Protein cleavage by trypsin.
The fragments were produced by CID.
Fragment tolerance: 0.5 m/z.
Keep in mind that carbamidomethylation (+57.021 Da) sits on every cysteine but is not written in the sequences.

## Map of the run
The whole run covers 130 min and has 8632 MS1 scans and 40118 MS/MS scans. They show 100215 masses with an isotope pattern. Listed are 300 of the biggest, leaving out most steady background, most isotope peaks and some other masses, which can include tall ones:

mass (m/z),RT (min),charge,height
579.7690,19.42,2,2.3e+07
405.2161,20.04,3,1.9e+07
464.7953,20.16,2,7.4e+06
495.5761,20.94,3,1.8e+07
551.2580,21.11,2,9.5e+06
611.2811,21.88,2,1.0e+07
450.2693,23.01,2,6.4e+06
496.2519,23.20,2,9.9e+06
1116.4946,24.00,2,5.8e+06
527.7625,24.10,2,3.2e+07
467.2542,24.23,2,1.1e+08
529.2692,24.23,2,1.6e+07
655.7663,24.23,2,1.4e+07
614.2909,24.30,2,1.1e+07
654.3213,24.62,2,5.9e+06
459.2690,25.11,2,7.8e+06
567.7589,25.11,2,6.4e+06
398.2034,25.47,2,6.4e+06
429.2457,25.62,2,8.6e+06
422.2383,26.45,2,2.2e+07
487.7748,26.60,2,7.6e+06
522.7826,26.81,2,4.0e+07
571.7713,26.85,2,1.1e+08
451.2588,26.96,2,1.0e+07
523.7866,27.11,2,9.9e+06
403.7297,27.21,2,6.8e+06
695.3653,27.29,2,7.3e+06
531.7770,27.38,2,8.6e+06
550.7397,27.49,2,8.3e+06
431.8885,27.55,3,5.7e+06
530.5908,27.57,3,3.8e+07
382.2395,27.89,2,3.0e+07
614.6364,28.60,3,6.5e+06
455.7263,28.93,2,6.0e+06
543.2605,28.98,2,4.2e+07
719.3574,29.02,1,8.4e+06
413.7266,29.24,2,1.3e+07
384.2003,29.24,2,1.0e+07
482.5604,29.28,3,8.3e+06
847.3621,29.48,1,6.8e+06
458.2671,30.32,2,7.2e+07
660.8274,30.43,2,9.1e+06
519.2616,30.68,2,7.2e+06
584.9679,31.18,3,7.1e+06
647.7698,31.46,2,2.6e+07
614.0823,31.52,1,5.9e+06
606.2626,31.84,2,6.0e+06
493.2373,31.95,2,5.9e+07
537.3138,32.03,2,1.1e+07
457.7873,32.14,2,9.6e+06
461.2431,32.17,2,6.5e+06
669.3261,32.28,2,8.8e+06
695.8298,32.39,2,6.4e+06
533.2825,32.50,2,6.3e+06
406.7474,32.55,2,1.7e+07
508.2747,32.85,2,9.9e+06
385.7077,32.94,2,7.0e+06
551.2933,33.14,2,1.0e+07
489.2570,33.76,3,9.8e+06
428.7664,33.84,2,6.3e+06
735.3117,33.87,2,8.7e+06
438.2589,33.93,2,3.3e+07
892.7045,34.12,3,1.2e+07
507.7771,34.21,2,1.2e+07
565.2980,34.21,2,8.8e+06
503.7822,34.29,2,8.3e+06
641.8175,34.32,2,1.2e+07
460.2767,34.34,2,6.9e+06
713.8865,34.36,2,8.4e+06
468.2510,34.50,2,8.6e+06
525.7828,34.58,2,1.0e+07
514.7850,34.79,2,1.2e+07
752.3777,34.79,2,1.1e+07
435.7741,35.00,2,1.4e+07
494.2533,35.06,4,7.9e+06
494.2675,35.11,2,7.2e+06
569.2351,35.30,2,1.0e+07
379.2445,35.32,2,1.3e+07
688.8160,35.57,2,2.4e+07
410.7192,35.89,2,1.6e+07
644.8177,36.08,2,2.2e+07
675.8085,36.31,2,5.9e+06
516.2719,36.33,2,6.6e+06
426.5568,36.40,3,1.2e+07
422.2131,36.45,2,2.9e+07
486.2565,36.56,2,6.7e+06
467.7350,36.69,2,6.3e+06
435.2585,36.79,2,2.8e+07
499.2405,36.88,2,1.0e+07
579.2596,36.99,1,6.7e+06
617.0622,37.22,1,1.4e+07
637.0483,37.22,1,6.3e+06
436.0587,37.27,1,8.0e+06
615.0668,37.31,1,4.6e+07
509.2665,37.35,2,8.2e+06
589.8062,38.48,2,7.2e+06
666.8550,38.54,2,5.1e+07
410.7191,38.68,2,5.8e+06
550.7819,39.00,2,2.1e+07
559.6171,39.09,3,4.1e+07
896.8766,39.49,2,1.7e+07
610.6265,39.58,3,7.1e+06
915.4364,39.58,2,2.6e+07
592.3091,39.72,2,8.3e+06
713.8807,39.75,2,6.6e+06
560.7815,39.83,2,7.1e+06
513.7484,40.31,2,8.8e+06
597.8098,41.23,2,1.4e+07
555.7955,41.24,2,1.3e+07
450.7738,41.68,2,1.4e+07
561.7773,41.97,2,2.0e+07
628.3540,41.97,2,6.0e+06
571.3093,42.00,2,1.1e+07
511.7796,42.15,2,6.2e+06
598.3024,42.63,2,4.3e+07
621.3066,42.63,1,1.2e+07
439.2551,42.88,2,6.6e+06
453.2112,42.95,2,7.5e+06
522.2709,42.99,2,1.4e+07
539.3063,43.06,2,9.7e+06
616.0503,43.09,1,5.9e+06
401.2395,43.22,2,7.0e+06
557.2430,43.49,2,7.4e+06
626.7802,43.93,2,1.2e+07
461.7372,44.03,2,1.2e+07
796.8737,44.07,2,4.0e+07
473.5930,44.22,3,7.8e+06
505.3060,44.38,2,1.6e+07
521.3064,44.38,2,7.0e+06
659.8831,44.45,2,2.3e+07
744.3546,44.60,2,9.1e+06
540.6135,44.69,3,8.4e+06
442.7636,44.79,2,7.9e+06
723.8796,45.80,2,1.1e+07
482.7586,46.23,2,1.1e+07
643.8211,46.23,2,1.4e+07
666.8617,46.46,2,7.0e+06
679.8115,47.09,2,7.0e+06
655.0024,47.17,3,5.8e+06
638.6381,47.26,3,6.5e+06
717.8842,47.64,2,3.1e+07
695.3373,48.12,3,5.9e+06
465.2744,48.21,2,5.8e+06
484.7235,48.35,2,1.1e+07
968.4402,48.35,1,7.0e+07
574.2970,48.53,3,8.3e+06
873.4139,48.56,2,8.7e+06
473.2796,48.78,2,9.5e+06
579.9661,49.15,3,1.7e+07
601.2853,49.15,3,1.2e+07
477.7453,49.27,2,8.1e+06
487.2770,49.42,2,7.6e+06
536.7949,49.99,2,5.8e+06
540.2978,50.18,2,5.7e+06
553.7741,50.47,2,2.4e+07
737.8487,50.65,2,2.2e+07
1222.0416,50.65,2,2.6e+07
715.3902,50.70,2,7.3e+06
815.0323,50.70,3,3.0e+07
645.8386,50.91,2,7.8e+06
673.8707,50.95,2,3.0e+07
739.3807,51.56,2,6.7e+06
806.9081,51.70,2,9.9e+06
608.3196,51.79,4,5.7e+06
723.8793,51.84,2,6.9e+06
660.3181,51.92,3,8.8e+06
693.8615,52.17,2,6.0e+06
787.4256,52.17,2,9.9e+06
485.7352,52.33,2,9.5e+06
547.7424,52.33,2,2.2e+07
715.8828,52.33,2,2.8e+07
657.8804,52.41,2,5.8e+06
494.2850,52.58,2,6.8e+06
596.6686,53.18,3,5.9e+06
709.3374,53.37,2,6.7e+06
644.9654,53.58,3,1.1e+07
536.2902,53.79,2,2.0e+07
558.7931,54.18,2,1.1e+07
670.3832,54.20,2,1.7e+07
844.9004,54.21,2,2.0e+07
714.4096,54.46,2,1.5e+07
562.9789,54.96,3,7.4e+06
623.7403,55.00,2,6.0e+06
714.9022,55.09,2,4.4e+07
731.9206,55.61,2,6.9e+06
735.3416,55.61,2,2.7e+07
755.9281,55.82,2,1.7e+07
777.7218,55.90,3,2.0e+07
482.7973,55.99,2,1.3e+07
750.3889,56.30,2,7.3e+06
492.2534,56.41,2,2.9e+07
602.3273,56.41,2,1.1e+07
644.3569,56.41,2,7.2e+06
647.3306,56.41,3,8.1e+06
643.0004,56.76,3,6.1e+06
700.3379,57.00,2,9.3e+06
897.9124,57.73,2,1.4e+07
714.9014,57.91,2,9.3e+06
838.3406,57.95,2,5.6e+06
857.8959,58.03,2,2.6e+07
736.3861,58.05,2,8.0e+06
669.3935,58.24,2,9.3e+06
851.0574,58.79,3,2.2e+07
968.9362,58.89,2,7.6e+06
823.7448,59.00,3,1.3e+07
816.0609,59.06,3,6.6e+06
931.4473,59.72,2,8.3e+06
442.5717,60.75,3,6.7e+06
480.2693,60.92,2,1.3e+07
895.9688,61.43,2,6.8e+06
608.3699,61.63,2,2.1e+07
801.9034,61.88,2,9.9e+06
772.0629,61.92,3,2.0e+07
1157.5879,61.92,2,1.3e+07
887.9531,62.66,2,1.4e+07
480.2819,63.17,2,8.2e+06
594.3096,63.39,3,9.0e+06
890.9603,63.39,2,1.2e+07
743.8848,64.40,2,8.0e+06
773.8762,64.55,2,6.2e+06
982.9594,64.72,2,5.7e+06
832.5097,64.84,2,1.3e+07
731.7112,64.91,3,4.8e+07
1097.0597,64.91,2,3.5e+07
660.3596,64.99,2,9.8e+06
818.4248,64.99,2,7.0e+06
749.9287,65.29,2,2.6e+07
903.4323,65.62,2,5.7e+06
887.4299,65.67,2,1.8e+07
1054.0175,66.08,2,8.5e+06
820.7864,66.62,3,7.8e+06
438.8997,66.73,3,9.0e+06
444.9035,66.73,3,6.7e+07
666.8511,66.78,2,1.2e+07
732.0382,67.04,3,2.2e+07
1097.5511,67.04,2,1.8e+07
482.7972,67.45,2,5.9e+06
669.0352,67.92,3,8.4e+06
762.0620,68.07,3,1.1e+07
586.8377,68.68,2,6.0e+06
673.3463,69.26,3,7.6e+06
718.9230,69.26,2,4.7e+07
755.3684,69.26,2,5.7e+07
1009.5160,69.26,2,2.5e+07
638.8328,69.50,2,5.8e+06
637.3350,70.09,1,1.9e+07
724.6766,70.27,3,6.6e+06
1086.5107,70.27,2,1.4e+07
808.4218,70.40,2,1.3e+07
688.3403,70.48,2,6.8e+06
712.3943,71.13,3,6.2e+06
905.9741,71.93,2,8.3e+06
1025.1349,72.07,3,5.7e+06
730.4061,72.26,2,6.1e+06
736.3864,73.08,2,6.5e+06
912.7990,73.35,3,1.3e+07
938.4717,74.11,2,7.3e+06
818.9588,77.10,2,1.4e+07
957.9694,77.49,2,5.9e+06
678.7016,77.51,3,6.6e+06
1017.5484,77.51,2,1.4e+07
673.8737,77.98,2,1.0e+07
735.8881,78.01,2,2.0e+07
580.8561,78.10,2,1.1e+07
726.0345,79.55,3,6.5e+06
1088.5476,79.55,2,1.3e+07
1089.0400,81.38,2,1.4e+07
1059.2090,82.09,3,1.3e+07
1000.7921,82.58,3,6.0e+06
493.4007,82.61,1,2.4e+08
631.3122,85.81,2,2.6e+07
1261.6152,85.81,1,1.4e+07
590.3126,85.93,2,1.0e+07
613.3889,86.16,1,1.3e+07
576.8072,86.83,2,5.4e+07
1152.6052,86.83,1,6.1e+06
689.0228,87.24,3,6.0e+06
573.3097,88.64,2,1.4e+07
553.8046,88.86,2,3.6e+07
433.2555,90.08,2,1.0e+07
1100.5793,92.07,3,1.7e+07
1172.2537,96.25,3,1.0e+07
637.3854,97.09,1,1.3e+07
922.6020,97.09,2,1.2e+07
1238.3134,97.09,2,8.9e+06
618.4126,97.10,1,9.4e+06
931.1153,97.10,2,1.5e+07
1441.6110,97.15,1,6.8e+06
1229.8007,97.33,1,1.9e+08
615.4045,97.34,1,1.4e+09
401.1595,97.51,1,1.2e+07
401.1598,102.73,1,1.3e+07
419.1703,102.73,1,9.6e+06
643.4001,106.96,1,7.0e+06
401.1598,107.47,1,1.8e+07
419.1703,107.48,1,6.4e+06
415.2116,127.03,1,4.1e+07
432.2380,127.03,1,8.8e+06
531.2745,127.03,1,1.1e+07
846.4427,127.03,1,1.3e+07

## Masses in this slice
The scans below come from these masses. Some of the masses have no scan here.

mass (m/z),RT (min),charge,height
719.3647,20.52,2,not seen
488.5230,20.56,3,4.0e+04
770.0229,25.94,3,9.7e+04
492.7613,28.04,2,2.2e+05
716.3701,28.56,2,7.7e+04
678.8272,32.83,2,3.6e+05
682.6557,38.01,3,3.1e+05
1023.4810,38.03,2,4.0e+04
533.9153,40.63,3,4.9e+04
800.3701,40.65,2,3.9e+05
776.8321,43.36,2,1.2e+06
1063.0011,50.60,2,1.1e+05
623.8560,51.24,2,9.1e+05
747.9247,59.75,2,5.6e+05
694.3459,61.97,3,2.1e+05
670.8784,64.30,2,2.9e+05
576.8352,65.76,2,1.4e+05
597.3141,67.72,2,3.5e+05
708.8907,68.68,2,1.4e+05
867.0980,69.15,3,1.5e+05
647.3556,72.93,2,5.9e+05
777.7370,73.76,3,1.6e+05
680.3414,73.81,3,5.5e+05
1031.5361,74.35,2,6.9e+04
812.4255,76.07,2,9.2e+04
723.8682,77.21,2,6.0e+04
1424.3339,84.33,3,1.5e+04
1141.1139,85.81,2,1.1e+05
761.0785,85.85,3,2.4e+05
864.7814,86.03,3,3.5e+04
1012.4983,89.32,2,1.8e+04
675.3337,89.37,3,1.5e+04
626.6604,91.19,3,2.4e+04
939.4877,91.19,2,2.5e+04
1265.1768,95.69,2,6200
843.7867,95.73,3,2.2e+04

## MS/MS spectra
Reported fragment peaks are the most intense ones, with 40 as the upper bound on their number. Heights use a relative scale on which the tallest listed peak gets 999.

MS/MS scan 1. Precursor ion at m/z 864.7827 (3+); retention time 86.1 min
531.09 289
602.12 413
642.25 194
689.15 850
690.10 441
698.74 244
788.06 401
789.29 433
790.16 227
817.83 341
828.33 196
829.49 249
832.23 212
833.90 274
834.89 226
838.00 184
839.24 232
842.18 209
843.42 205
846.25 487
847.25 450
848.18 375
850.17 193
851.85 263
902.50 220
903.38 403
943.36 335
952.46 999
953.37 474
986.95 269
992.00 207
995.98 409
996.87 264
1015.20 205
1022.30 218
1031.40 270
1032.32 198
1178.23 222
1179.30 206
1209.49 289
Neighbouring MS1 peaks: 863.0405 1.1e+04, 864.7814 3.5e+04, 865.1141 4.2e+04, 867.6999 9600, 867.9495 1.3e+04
Fragment matches:
531.09,y4
602.12,y5 +A
689.15,y6 +S
788.06,y7 +V
1015.20,y10 +GGL
1178.23,y11 +Y
839.24,y16++
828.33,b8
789.29,b15++
817.83,b16++ +G
846.25,b17++ +G
903.38,b18++ +L
952.46,b19++ +V
995.98,b20++ +S
1031.40,b21++ +A
1209.49,b24++ +DQL
642.25,b13-H2O++
698.74,b14-H2O++
943.36,b19-H2O++
986.95,b20-H2O++
690.10,y6 M+1
1179.30,y11 M+1
Candidate: ARPSDTLSSIADSIYGGLVSADQLR - high, 99%

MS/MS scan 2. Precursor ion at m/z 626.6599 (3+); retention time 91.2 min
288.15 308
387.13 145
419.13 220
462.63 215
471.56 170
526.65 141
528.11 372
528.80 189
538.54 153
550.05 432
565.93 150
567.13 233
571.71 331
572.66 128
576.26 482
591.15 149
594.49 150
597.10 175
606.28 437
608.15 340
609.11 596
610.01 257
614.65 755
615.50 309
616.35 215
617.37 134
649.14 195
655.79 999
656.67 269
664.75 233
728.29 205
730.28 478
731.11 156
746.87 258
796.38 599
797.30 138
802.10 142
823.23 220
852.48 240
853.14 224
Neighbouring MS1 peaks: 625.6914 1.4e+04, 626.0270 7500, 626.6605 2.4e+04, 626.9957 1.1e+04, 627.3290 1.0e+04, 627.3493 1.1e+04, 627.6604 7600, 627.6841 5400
Fragment matches:
288.15,y2 +LR
419.13,y3 +M
550.05,y4 +M
649.14,y5 +V
823.23,y7 +SS
471.56,b9++
528.11,b10++ +L
571.71,b11++ +S
664.75,b13++ +SV
730.28,b14++ +M
796.38,b15++ +M
852.48,b16++ +L
462.63,b9-H2O++
606.28,b12-H2O++
655.79,b13-H2O++
Candidate: NM(+15.99)ANPTALLLSSVMMLR - fairly high, 90%

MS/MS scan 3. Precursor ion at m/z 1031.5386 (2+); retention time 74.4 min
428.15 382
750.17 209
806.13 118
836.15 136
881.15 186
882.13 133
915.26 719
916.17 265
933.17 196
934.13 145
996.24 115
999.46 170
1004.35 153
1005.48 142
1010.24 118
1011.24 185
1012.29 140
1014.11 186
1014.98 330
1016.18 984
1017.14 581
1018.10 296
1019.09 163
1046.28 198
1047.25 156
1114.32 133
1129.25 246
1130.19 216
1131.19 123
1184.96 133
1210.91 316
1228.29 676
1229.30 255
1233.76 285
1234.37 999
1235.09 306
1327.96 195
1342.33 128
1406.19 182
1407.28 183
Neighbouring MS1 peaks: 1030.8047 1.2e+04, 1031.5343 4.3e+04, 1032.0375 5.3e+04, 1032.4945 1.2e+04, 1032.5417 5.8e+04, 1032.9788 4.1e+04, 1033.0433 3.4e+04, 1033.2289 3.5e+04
Fragment matches:
806.13,y6
1016.18,y8 +PL
1129.25,y9 +I
1406.19,y11 +NY
933.17,b9
1046.28,b10 +I
915.26,b9-H2O
934.13,b9 M+1
1017.14,y8 M+1
1047.25,b10 M+1
1130.19,y9 M+1
1407.28,y11 M+1
Candidate: TVVSGLVNYIPLEEMQNR - fairly high, 85%

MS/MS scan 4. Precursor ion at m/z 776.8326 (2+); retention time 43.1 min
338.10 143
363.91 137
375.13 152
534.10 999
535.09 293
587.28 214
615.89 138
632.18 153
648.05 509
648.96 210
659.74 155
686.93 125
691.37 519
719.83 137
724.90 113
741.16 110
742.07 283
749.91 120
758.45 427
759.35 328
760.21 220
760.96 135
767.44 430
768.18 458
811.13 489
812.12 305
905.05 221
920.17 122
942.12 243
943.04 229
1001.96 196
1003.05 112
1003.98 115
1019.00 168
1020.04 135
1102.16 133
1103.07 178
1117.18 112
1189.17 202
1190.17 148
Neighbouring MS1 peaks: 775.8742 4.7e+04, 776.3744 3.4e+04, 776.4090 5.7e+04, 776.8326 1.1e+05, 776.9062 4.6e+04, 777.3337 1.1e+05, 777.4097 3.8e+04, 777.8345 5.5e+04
Fragment matches:
338.10,y2 +YR
534.10,y4 +PV
648.05,y5 +N
811.13,y6 +Y
942.12,y7 +M
1102.16,y8 +C
1189.17,y9 +S
659.74,y10++ +E
363.91,b3 +YAE
742.07,b6 +SCM
905.05,b7 +Y
1019.00,b8 +N
1001.96,b8-NH3
767.44,parent-H2O++
535.09,y4 M+1
648.96,y5 M+1
812.12,y6 M+1
1003.05,b8-NH3 M+1
1020.04,b8 M+1
1190.17,y9 M+1
Candidate: YAESCMYNPVYR - high, 99%

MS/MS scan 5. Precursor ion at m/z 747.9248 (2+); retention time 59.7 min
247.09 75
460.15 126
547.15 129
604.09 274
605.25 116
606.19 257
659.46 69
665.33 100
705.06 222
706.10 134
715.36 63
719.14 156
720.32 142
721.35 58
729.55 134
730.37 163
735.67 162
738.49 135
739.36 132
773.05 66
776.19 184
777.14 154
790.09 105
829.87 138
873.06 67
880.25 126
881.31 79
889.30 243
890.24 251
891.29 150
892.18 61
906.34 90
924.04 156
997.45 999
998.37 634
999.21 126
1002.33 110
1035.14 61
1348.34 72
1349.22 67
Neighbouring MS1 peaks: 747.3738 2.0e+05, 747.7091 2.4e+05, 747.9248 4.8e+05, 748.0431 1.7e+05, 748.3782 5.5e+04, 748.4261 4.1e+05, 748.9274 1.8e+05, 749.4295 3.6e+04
Fragment matches:
460.15,y4
547.15,y5 +S
604.09,y6 +G
776.19,y8 +AT
889.30,y9 +I
606.19,b5
719.14,b6 +I
790.09,b7 +A
891.29,b8 +T
1035.14,b10 +GS
1348.34,b13 +TVI
773.05,b7-NH3
738.49,parent-H2O++
605.25,y6 M+1
892.18,b8 M+1
1349.22,b13 M+1
Candidate: YDN(+0.98)LVIATGSTVIK - low, 55%

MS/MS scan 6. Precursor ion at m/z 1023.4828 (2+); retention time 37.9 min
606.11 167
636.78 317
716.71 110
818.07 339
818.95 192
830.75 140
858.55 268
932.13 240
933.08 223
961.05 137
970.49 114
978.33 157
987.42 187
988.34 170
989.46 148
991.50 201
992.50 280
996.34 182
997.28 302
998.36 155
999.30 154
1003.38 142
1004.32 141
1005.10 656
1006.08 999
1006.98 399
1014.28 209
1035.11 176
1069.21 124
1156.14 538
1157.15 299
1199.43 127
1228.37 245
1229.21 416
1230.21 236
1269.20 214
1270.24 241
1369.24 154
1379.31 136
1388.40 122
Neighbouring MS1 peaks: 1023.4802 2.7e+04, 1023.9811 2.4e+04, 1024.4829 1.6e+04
Fragment matches:
606.11,y5
818.07,y7 +PD
932.13,y8 +N
1069.21,y9 +H
1156.14,y10 +S
1269.20,y11 +I
1228.37,b12
1014.28,parent-H2O++
818.95,y7 M+1
1157.15,y10 M+1
Candidate: ASGDYAIVISHNPDNDTTR - fairly high, 90%

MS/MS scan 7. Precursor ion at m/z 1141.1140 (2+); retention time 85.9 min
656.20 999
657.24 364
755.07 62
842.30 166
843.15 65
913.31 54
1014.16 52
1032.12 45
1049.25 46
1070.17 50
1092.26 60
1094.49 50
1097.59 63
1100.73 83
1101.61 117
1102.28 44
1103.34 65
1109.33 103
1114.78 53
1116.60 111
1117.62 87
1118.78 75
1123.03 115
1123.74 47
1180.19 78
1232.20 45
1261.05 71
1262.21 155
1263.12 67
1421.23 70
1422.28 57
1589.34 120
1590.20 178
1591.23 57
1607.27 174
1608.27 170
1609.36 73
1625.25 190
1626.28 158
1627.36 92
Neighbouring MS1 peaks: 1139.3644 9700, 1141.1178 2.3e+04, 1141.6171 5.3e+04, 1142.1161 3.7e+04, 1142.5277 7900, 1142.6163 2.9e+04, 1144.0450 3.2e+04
Fragment matches:
656.20,y6
842.30,y8 +SV
913.31,y9 +A
1101.61,y11 +ST
1049.25,b10
1180.19,b11 +M
657.24,y6 M+1
843.15,y8 M+1
Candidate: IIMGSVADYVMSTASVPVTIVK - fairly high, 90%

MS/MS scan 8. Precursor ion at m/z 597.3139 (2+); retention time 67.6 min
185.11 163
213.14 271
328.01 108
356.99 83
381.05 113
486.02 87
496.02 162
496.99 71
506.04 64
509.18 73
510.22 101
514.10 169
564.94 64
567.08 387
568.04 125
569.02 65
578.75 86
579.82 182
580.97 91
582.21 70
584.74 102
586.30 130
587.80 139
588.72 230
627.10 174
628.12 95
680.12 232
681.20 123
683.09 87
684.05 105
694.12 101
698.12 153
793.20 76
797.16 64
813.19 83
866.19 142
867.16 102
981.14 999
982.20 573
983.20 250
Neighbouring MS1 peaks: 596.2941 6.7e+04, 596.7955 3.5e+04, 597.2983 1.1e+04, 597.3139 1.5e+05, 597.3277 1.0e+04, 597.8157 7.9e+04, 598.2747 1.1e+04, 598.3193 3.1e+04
Fragment matches:
567.08,y5
680.12,y6 +L
866.19,y7 +W
981.14,y8 +D
328.01,b3 +IVD
514.10,b4 +W
627.10,b5 +L
698.12,b6 +A
185.11,a2
486.02,a4
496.02,y4 or b4-H2O
568.04,y5 M+1
628.12,b5 M+1
681.20,y6 M+1
867.16,y7 M+1
982.20,y8 M+1
Candidate: IVDWLASDFK - high, 99%

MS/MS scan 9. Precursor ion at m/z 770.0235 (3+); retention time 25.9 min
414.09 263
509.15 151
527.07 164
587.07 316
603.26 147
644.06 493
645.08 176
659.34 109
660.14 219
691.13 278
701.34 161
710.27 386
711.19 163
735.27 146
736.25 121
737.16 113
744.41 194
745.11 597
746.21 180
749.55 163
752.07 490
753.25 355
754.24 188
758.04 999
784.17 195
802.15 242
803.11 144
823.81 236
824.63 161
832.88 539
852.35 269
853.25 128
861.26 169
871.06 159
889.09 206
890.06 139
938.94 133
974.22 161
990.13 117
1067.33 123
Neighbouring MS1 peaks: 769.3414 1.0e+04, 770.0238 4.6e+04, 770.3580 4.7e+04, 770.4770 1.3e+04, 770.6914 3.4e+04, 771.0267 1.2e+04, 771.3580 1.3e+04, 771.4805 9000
Fragment matches:
587.07,y5
644.06,y6 +G
745.11,y7 +T
802.15,y8 +G
889.09,y9 +S
990.13,y10 +T
414.09,b5
603.26,b13++
660.14,b14++ +L
710.27,b15++ +T
832.88,b18++ +SGT
861.26,b19++ +G
1067.33,b23++
784.17,y8-H2O
701.34,b15-H2O++
823.81,b18-H2O++
852.35,b19-H2O++
974.22,b21++ or y20-H2O++
645.08,y6 M+1
803.11,y8 M+1
890.06,y9 M+1
Candidate: AAAEAGTSSSKDELTSGTGPEGER - high, 99%

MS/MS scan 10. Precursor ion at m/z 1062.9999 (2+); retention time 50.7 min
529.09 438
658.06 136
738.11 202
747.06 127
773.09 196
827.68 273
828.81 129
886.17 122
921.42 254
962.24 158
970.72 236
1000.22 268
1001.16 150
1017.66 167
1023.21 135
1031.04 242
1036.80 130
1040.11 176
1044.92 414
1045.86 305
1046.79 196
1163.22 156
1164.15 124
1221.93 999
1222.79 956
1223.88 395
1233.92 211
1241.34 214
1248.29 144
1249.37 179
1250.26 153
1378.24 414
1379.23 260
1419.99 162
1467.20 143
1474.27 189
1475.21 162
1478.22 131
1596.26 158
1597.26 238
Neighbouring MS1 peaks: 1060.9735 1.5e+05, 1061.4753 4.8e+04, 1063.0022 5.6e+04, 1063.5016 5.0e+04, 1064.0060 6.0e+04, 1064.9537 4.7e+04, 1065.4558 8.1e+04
Fragment matches:
529.09,y5
658.06,y6 +E
773.09,y7 +D
886.17,y8 +L
1000.22,y9 +N
1163.22,y10 +Y
1378.24,y12 +SQ
921.42,y16++
970.72,y17++ +V
747.06,b7
962.24,b9 +SQ
1467.20,b13
1596.26,b14 +E
1001.16,y9 M+1
1164.15,y10 M+1
1379.23,y12 M+1
Candidate: IAVCGM(+15.99)VSQYNLDEPEGVK - high, 99%

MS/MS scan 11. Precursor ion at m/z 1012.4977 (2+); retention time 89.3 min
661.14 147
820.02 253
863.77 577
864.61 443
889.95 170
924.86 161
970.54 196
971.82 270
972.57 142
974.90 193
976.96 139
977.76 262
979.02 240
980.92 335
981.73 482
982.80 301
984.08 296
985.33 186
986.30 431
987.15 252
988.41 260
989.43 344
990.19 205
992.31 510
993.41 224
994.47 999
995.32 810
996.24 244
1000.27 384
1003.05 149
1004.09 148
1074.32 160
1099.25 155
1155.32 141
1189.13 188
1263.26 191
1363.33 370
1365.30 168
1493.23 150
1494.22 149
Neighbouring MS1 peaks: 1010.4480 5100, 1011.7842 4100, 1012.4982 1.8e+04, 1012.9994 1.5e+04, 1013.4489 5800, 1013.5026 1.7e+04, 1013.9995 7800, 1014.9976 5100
Fragment matches:
1000.27,y8
863.77,y14++
661.14,b6
Candidate: (-17.03)-QSVPHETYVYFMDLLAK - fairly high, 90%

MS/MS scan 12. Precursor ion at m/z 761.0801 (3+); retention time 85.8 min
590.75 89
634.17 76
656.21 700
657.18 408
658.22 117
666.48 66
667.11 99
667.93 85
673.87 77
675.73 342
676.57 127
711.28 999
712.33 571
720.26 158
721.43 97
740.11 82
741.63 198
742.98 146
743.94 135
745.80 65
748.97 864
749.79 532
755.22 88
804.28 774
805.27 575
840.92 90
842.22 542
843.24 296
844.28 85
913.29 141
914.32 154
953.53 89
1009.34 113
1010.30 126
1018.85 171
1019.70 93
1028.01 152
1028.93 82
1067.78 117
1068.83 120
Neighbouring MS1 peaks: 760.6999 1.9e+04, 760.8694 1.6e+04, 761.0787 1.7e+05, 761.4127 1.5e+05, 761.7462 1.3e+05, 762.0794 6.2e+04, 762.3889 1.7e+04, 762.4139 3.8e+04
The same neutral mass as scan 7, at another charge and at about the same time. The peaks in common include scan 7's y6, y8 and y9.
Fragment matches:
656.21,y6
842.22,y8 +SV
913.29,y9 +A
666.48,y13++
840.92,y16++ +ADY
1028.01,y20++
590.75,b11++
634.17,b12++ +S
720.26,b14++ +TA
1067.78,b21++
675.73,b13-H2O++
711.28,b14-H2O++
804.28,b16-H2O++
1009.34,b20-H2O++
1018.85,b20++ or y20-H2O++
843.24,y8 M+1
Candidate: IIMGSVADYVMSTASVPVTIVK - fairly high, 90%

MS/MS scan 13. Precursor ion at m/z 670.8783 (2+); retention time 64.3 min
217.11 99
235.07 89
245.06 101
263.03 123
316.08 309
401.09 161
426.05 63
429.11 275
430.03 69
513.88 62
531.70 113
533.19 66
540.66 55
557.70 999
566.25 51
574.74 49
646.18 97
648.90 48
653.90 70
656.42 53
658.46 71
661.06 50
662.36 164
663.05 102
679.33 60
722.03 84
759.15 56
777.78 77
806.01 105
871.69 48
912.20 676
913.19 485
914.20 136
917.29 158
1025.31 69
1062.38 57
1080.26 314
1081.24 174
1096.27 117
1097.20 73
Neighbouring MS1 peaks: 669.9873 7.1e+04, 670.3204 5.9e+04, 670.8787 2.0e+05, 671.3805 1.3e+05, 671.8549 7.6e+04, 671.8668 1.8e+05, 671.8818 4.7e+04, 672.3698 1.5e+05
Fragment matches:
912.20,y8
245.06,b2 +MI
316.08,b3 +A
429.11,b4 +I
217.11,a2
401.09,a4
430.03,b4 M+1
913.19,y8 M+1
Candidate: MIAIPLEELPSK - fairly high, 85%

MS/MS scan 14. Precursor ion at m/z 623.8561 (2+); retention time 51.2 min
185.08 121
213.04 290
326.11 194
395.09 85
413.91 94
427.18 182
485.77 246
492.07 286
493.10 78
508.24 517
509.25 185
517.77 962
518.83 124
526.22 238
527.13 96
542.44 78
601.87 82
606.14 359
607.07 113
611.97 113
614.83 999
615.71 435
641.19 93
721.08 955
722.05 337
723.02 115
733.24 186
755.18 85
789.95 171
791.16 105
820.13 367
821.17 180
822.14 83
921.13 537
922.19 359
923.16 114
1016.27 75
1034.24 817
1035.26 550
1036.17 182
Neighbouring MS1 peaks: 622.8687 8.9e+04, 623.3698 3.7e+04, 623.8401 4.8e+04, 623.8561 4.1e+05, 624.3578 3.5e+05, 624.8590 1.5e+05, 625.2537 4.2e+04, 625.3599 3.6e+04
Fragment matches:
395.09,y3 +TFK
492.07,y4 +P
606.14,y5 +N
721.08,y6 +D
820.13,y7 +V
921.13,y8 +T
1034.24,y9 +L
517.77,y9++
213.04,b2 +IV
326.11,b3 +L
427.18,b4 +T
526.22,b5 +V
641.19,b6 +D
755.18,b7 +N
1016.27,y9-H2O
508.24,b5-H2O
185.08,a2
614.83,parent-H2O++
493.10,y4 M+1
509.25,b5-H2O M+1
527.13,b5 M+1
607.07,y5 M+1
722.05,y6 M+1
821.17,y7 M+1
922.19,y8 M+1
1035.26,y9 M+1
Candidate: IVLTVDNPTFK - high, 99%

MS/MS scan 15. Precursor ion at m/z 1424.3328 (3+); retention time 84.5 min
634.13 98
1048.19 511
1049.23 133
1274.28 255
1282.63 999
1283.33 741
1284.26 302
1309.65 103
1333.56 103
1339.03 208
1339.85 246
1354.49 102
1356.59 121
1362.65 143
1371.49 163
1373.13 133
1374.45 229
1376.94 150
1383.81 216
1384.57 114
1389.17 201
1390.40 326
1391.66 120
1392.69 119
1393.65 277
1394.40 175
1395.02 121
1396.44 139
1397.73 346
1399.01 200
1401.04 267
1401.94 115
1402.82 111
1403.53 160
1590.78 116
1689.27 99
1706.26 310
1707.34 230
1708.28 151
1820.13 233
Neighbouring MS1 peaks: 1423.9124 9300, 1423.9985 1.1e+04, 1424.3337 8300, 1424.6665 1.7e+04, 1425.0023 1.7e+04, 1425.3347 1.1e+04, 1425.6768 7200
Fragment matches:
1048.19,y20++
1282.63,y25++
1339.03,y26++ +L
1393.65,b11
Candidate: ILETYWVEDDEEALPSADVPQN(+0.98)GFQFGGSEVNVPQGGFK at M+1 - very low, 15% / ILETYWVEDDEEALPSADVPQNGFQFGGSEVNVPQ(+0.98)GGFK at M+1 - very low, 5% / ILETYWVEDDEEALPSADVPQNGFQFGGSEVN(+0.98)VPQGGFK at M+1 - very low, 5%

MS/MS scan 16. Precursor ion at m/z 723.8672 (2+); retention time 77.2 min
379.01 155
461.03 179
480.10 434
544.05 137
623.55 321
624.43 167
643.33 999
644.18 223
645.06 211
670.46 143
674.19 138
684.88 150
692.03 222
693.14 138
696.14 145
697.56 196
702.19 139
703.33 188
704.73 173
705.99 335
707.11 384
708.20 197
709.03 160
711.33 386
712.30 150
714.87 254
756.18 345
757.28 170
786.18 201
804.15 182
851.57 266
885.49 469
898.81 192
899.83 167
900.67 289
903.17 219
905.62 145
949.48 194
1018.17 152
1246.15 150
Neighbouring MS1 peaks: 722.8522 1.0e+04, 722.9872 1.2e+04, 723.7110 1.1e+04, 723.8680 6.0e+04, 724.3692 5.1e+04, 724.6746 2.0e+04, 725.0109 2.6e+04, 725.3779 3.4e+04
Fragment matches:
379.01,y3 +GFR
480.10,y4 +T
643.33,y5 +Y
756.18,y6 +I
903.17,y7 +F
1018.17,y8 +D
623.55,y10++ +LD
674.19,y11++ +T
544.05,b5
804.15,b7 +FI
786.18,b7-H2O
714.87,parent-H2O++
644.18,y5 M+1
757.28,y6 M+1
Candidate: VTLDDFIYTGFR - high, 99%

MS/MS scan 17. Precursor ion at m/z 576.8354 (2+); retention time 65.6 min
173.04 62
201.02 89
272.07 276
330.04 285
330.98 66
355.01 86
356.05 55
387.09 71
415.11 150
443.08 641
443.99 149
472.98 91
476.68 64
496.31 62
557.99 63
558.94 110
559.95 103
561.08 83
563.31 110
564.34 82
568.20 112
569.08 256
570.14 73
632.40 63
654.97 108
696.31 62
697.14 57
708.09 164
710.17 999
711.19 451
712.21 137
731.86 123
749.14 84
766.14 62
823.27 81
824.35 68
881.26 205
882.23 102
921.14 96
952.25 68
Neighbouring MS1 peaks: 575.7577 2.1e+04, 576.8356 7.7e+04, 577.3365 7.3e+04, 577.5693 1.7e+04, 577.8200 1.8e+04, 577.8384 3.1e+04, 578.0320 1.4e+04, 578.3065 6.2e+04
Fragment matches:
272.07,y2 +PR
387.09,y3 +D
710.17,y6 +PIL
823.27,y7 +I
476.68,y8++ +E
201.02,b2 +SL
330.04,b3 +E
443.08,b4 +I
881.26,b8
173.04,a2
415.11,a4
443.99,b4 M+1
711.19,y6 M+1
882.23,b8 M+1
Candidate: SLEIPILDPR - high, 98%

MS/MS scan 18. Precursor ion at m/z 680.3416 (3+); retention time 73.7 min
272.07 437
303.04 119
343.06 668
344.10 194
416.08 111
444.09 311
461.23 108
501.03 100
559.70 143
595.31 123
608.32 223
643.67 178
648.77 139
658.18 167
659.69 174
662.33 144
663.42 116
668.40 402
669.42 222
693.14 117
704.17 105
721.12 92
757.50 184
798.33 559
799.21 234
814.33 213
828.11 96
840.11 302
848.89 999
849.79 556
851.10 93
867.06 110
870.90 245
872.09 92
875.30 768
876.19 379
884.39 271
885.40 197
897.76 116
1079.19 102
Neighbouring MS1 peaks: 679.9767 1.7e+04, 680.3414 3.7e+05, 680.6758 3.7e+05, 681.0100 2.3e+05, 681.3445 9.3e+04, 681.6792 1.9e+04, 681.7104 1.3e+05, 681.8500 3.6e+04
Fragment matches:
272.07,y2 +PR
343.06,y3 +A
444.09,y4 +T
721.12,y6 +NY
461.23,y8++ +AE
648.77,y11++ +EFV
501.03,b5
559.70,b10++
595.31,b11++ +A
659.69,b12++ +E
798.33,b14++ +NY
848.89,b15++ +T
884.39,b16++ +A
840.11,b15-H2O++
875.30,b16-H2O++
704.17,y6-NH3 or y12-H2O++
Candidate: LNSSVLEEFVAENYTAPR - medium, 80% / LNSTVLEDFVAENYTAPR - very low, 5%
Different peptides fit this precursor.

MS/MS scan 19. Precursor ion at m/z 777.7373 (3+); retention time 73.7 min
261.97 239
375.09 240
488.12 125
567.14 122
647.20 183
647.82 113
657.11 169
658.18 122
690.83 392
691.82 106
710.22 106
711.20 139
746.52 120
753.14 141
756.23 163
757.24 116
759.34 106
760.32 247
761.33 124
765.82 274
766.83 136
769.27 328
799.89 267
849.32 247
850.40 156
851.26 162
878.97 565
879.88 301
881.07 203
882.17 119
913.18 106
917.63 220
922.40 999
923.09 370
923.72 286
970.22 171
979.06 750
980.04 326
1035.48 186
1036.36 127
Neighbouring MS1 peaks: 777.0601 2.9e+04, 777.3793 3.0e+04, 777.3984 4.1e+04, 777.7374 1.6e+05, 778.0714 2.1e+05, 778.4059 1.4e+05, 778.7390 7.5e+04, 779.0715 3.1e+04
Fragment matches:
799.89,y15++
878.97,y17++ +GT
922.40,y18++ +S
979.06,y19++ +I
1035.48,y20++ +I
261.97,b2 +FN
375.09,b3 +I
488.12,b4 +I
647.20,y12++ or y19-H2O+++
690.83,y13++ or y20+++
Candidate: FNIISGTSMSCPHVSGLAALLR - high, 99%

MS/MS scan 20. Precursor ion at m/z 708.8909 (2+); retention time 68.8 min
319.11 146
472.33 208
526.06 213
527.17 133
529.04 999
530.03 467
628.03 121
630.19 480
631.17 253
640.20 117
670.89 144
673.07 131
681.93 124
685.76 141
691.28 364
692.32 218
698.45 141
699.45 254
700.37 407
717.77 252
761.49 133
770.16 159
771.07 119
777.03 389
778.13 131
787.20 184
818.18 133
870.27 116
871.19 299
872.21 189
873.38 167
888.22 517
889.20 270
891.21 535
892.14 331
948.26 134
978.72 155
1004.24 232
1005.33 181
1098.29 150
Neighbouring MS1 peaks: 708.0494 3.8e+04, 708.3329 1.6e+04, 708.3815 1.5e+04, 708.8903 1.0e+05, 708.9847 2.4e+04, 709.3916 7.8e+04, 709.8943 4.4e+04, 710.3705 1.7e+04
Fragment matches:
529.04,y5
630.19,y6 +T
777.03,y7 +F
891.21,y8 +N
1004.24,y9 +L
673.07,y12++ +LEV
526.06,b5
640.20,b6 +N
787.20,b7 +F
888.22,b8 +T
1098.29,b10 +PL
770.16,b7-NH3
870.27,b8-H2O
871.19,b8-NH3
530.03,y5 M+1
631.17,y6 M+1
778.13,y7 M+1
872.21,b8-NH3 M+1
889.20,b8 M+1
892.14,y8 M+1
1005.33,y9 M+1
Candidate: ALEVLNFTPLN(+0.98)GK - fairly high, 85%

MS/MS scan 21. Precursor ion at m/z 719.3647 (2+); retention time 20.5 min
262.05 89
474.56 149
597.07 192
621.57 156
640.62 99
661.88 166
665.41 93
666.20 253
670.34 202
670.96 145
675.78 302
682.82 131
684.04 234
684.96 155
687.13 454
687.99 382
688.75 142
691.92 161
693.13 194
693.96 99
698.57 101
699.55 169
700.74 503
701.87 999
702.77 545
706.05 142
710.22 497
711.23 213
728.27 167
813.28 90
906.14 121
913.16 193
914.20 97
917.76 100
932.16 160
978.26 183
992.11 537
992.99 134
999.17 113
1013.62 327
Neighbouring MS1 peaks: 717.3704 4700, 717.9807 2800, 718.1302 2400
Fragment matches:
728.27,y7
913.16,y9 +GQ
693.13,b6-NH3
693.96,b6-NH3 M+1
914.20,y9 M+1
Candidate: (-17.03)-QRQEGQPVSQAAR - fairly high, 90%

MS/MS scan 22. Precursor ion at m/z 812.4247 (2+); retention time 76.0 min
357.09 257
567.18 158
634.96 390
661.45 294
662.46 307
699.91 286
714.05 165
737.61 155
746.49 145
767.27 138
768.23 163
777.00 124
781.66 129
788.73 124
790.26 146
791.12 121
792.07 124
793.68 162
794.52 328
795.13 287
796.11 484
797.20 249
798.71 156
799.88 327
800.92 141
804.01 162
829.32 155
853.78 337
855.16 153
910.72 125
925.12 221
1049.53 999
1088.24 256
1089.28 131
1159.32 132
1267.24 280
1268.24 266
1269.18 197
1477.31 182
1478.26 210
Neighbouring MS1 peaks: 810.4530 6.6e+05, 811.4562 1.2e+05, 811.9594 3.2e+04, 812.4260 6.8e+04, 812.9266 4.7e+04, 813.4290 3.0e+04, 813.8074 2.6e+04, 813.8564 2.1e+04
Fragment matches:
357.09,y3 +PLK
567.18,y5 +PL
796.11,y7 +ND
1088.24,y9 +YE
1159.32,y10 +A
1267.24,b11
1477.31,b13 +PL
925.12,y8 or b8-NH3
797.20,y7 M+1
1089.28,y9 M+1
1268.24,b11 M+1
Candidate: GFLFAYENDPLPLK - high, 99%

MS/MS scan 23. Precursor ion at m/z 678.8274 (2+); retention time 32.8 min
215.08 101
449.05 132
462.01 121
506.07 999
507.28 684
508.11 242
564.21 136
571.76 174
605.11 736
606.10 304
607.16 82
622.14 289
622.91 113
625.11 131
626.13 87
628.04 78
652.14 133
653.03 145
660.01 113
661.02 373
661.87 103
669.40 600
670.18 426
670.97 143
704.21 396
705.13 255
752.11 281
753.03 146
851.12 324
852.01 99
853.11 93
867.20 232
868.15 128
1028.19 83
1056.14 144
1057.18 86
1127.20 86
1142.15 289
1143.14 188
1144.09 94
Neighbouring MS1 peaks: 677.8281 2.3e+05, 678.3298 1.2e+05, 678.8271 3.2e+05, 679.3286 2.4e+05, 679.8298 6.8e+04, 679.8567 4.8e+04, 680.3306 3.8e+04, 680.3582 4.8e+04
Fragment matches:
449.05,y5
506.07,y6 +G
605.11,y7 +V
704.21,y8 +V
867.20,y9 +Y
571.76,y11++ +DC
622.14,y12++ +T
215.08,b2 +LT
653.03,b5 +DCY
752.11,b6 +V
851.12,b7 +V
462.01,a4
625.11,a5
669.40,parent-H2O++
606.10,y7 M+1
753.03,b6 M+1
852.01,b7 M+1
868.15,y9 M+1
Candidate: LTDCYVVGSAGSK - high, 99%

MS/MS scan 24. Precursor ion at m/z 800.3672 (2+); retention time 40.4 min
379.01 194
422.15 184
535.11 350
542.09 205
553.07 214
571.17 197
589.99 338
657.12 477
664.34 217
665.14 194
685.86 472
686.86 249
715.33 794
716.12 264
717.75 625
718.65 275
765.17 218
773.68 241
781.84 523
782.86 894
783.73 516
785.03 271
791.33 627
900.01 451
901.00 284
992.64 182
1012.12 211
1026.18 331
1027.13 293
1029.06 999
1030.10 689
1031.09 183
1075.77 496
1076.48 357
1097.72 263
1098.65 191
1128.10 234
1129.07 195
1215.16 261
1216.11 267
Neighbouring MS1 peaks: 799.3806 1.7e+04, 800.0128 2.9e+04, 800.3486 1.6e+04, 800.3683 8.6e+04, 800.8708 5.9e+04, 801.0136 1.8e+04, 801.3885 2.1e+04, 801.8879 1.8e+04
Fragment matches:
379.01,y3 +M(+15.99)GR
542.09,y4 +Y
657.12,y5 +D
785.03,y6 +Q
900.01,y7 +D
1029.06,y8 +E
1128.10,y9 +V
1215.16,y10 +S
715.33,y12++ +TL
571.17,b6
1012.12,y8-NH3
553.07,b6-H2O
791.33,parent-H2O++
901.00,y7 M+1
1030.10,y8 M+1
1129.07,y9 M+1
Candidate: AVTLSVEDQDYM(+15.99)GR - high, 99%

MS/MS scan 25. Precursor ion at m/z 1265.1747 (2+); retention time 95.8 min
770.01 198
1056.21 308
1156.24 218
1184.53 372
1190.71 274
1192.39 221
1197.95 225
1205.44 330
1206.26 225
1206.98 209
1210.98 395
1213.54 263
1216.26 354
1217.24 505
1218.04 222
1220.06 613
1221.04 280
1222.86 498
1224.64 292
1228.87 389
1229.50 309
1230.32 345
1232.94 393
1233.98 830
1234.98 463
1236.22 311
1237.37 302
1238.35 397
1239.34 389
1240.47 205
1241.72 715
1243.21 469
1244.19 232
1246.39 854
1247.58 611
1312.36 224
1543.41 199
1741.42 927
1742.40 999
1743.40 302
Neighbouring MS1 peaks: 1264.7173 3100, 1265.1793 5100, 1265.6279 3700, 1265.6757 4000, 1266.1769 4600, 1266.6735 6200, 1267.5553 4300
Fragment matches: no assignments
Candidate: EGVCAASLPTTMGVVAGLLVQNTLK - low, 50%

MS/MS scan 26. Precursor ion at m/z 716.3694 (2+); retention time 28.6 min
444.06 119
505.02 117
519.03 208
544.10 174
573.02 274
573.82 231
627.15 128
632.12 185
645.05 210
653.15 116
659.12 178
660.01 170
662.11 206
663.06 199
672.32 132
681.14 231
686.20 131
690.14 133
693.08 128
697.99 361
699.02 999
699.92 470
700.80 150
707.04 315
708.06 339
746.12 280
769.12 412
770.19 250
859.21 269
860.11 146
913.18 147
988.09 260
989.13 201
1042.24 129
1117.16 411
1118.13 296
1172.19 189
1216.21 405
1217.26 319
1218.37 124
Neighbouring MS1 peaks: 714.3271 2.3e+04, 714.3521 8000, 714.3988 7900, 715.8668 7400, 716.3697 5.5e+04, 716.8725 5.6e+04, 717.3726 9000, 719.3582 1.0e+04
Fragment matches:
519.03,y4
632.12,y5 +L
746.12,y6 +N
859.21,y7 +L
1117.16,y9 +EE
1216.21,y10 +V
444.06,b4
573.02,b5 +E
686.20,b6 +L
913.18,b8 +NL
1042.24,b9 +E
707.04,parent-H2O++
708.06,parent-NH3++
860.11,y7 M+1
1118.13,y9 M+1
1217.26,y10 M+1
Candidate: SKVEELNLEENK - high, 99%

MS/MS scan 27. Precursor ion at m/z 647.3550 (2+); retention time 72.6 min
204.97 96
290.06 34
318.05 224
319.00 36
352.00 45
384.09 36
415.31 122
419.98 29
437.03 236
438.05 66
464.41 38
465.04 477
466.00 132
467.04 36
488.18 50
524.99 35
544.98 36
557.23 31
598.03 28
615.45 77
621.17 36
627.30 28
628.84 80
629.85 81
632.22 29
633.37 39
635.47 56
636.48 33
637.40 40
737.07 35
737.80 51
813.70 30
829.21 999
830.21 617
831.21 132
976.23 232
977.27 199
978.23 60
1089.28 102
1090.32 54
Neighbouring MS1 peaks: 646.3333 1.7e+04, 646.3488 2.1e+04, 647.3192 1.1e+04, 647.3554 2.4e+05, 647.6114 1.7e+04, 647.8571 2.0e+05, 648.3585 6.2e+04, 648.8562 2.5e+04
Fragment matches:
488.18,y4
829.21,y7 +PPF
415.31,y7++
976.23,y8 +F
1089.28,y9 +I
204.97,b2 +GM(+15.99)
318.05,b3 +I
465.04,b4 +F
384.09,y3-NH3
290.06,a3
437.03,a4
466.00,b4 M+1
830.21,y7 M+1
1090.32,y9 M+1
Candidate: GM(+15.99)IFPPFSIIR - high, 99%

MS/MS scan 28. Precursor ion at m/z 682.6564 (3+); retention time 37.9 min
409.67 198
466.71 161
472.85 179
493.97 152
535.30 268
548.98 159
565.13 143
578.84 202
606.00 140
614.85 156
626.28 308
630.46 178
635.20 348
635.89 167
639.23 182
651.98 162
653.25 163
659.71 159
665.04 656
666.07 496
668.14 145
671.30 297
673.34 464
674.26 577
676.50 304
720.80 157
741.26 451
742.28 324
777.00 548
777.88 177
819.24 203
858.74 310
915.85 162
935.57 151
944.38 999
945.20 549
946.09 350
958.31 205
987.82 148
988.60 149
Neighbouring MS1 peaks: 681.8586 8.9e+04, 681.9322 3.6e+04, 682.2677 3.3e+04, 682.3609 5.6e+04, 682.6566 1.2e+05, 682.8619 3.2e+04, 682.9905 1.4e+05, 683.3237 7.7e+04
Fragment matches:
409.67,y7++
466.71,y8++ +N
535.30,y9++ +H
578.84,y10++ +S
635.20,y11++ +I
741.26,y13++ +IV
777.00,y14++ +A
858.74,y15++ +Y
915.85,y16++ +D
944.38,y17++ +G
987.82,y18++ +S
565.13,b6
614.85,b12++
720.80,b14++ +PD
548.98,b11-H2O++
606.00,b12-H2O++ or y5
Candidate: ASGDYAIVISHNPDNDTTR - high, 99%

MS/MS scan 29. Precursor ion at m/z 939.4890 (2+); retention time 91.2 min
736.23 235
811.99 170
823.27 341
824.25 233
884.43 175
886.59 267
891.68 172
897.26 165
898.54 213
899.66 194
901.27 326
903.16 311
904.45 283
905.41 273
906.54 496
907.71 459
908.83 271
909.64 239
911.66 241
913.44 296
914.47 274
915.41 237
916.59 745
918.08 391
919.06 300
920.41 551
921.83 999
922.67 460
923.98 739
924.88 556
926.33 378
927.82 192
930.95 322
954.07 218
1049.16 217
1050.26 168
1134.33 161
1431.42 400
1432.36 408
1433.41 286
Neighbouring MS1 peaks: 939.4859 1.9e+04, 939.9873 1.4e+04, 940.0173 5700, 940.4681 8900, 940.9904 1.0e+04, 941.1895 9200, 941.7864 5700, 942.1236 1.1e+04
Fragment matches:
736.23,y6
823.27,y7 +S
824.25,y7 M+1
Candidate: NM(+15.99)ANPTALLLSSVMMLR - low, 50% / QLLRQPSGSSFSRCVR - very low, 10%
Different peptides fit this precursor.

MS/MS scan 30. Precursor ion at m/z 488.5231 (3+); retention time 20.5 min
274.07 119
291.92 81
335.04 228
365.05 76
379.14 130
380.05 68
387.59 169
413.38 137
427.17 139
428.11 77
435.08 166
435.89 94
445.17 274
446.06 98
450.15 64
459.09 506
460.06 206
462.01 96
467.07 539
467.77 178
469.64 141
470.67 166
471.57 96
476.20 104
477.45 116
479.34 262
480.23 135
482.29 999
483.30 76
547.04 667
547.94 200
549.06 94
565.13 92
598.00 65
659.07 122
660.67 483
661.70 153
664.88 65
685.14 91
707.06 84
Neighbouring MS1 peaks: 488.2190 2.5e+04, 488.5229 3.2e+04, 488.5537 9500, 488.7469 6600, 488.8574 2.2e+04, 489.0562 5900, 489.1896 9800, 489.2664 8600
Fragment matches:
335.04,y2 +CR
450.15,y3 +D
547.04,y4 +P
707.06,y5 +C
659.07,y10++
379.14,b6++
459.09,b7++ +C
565.13,b9++ +PD
547.94,y4 M+1
Candidate: M(+15.99)PDHM(+15.99)LCPDCR - high, 99%

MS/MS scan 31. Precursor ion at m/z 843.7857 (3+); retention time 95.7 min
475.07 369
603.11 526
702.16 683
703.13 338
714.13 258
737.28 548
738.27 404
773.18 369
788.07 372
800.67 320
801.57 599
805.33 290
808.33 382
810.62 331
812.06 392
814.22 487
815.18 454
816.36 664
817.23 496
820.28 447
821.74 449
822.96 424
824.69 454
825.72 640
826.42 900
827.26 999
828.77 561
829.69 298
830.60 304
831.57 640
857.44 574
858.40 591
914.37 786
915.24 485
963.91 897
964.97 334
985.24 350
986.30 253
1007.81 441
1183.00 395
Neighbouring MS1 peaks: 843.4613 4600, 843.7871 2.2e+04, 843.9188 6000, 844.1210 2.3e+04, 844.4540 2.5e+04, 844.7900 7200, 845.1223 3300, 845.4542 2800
Fragment matches:
475.07,y4
603.11,y5 +Q
702.16,y6 +V
985.24,y9 +GLL
788.07,b8
737.28,b15++
773.18,b16++ +A
801.57,b17++ +G
914.37,b19++ +LL
963.91,b20++ +V
703.13,y6 M+1
Candidate: EGVCAASLPTTMGVVAGLLVQNTLK - fairly high, 90%

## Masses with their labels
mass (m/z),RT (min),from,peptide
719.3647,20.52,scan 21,(-17.03)-QRQEGQPVSQAAR
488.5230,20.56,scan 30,M(+15.99)PDHM(+15.99)LCPDCR
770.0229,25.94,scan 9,AAAEAGTSSSKDELTSGTGPEGER
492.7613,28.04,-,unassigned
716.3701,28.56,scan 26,SKVEELNLEENK
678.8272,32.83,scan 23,LTDCYVVGSAGSK
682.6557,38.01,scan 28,ASGDYAIVISHNPDNDTTR
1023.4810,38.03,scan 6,ASGDYAIVISHNPDNDTTR
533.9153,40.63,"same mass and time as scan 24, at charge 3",AVTLSVEDQDYM(+15.99)GR
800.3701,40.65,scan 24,AVTLSVEDQDYM(+15.99)GR
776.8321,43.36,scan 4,YAESCMYNPVYR
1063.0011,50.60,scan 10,IAVCGM(+15.99)VSQYNLDEPEGVK
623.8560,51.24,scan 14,IVLTVDNPTFK
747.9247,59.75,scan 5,YDN(+0.98)LVIATGSTVIK (uncertain)
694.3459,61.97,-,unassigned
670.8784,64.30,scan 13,MIAIPLEELPSK
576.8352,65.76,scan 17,SLEIPILDPR
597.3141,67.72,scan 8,IVDWLASDFK
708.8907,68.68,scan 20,ALEVLNFTPLN(+0.98)GK
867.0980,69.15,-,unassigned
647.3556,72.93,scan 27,GM(+15.99)IFPPFSIIR
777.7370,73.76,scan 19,FNIISGTSMSCPHVSGLAALLR
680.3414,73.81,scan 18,LNSSVLEEFVAENYTAPR (uncertain)
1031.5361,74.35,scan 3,TVVSGLVNYIPLEEMQNR
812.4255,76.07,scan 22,GFLFAYENDPLPLK
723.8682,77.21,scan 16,VTLDDFIYTGFR
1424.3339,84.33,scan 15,ILETYWVEDDEEALPSADVPQN(+0.98)GFQFGGSEVNVPQGGFK at M+1 (only a guess)
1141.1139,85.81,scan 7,IIMGSVADYVMSTASVPVTIVK
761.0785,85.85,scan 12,IIMGSVADYVMSTASVPVTIVK
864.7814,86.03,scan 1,ARPSDTLSSIADSIYGGLVSADQLR
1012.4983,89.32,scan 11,(-17.03)-QSVPHETYVYFMDLLAK
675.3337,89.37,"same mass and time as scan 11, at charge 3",(-17.03)-QSVPHETYVYFMDLLAK
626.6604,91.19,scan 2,NM(+15.99)ANPTALLLSSVMMLR
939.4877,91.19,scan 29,NM(+15.99)ANPTALLLSSVMMLR (only a guess)
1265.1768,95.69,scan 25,EGVCAASLPTTMGVVAGLLVQNTLK (only a guess)
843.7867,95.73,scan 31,EGVCAASLPTTMGVVAGLLVQNTLK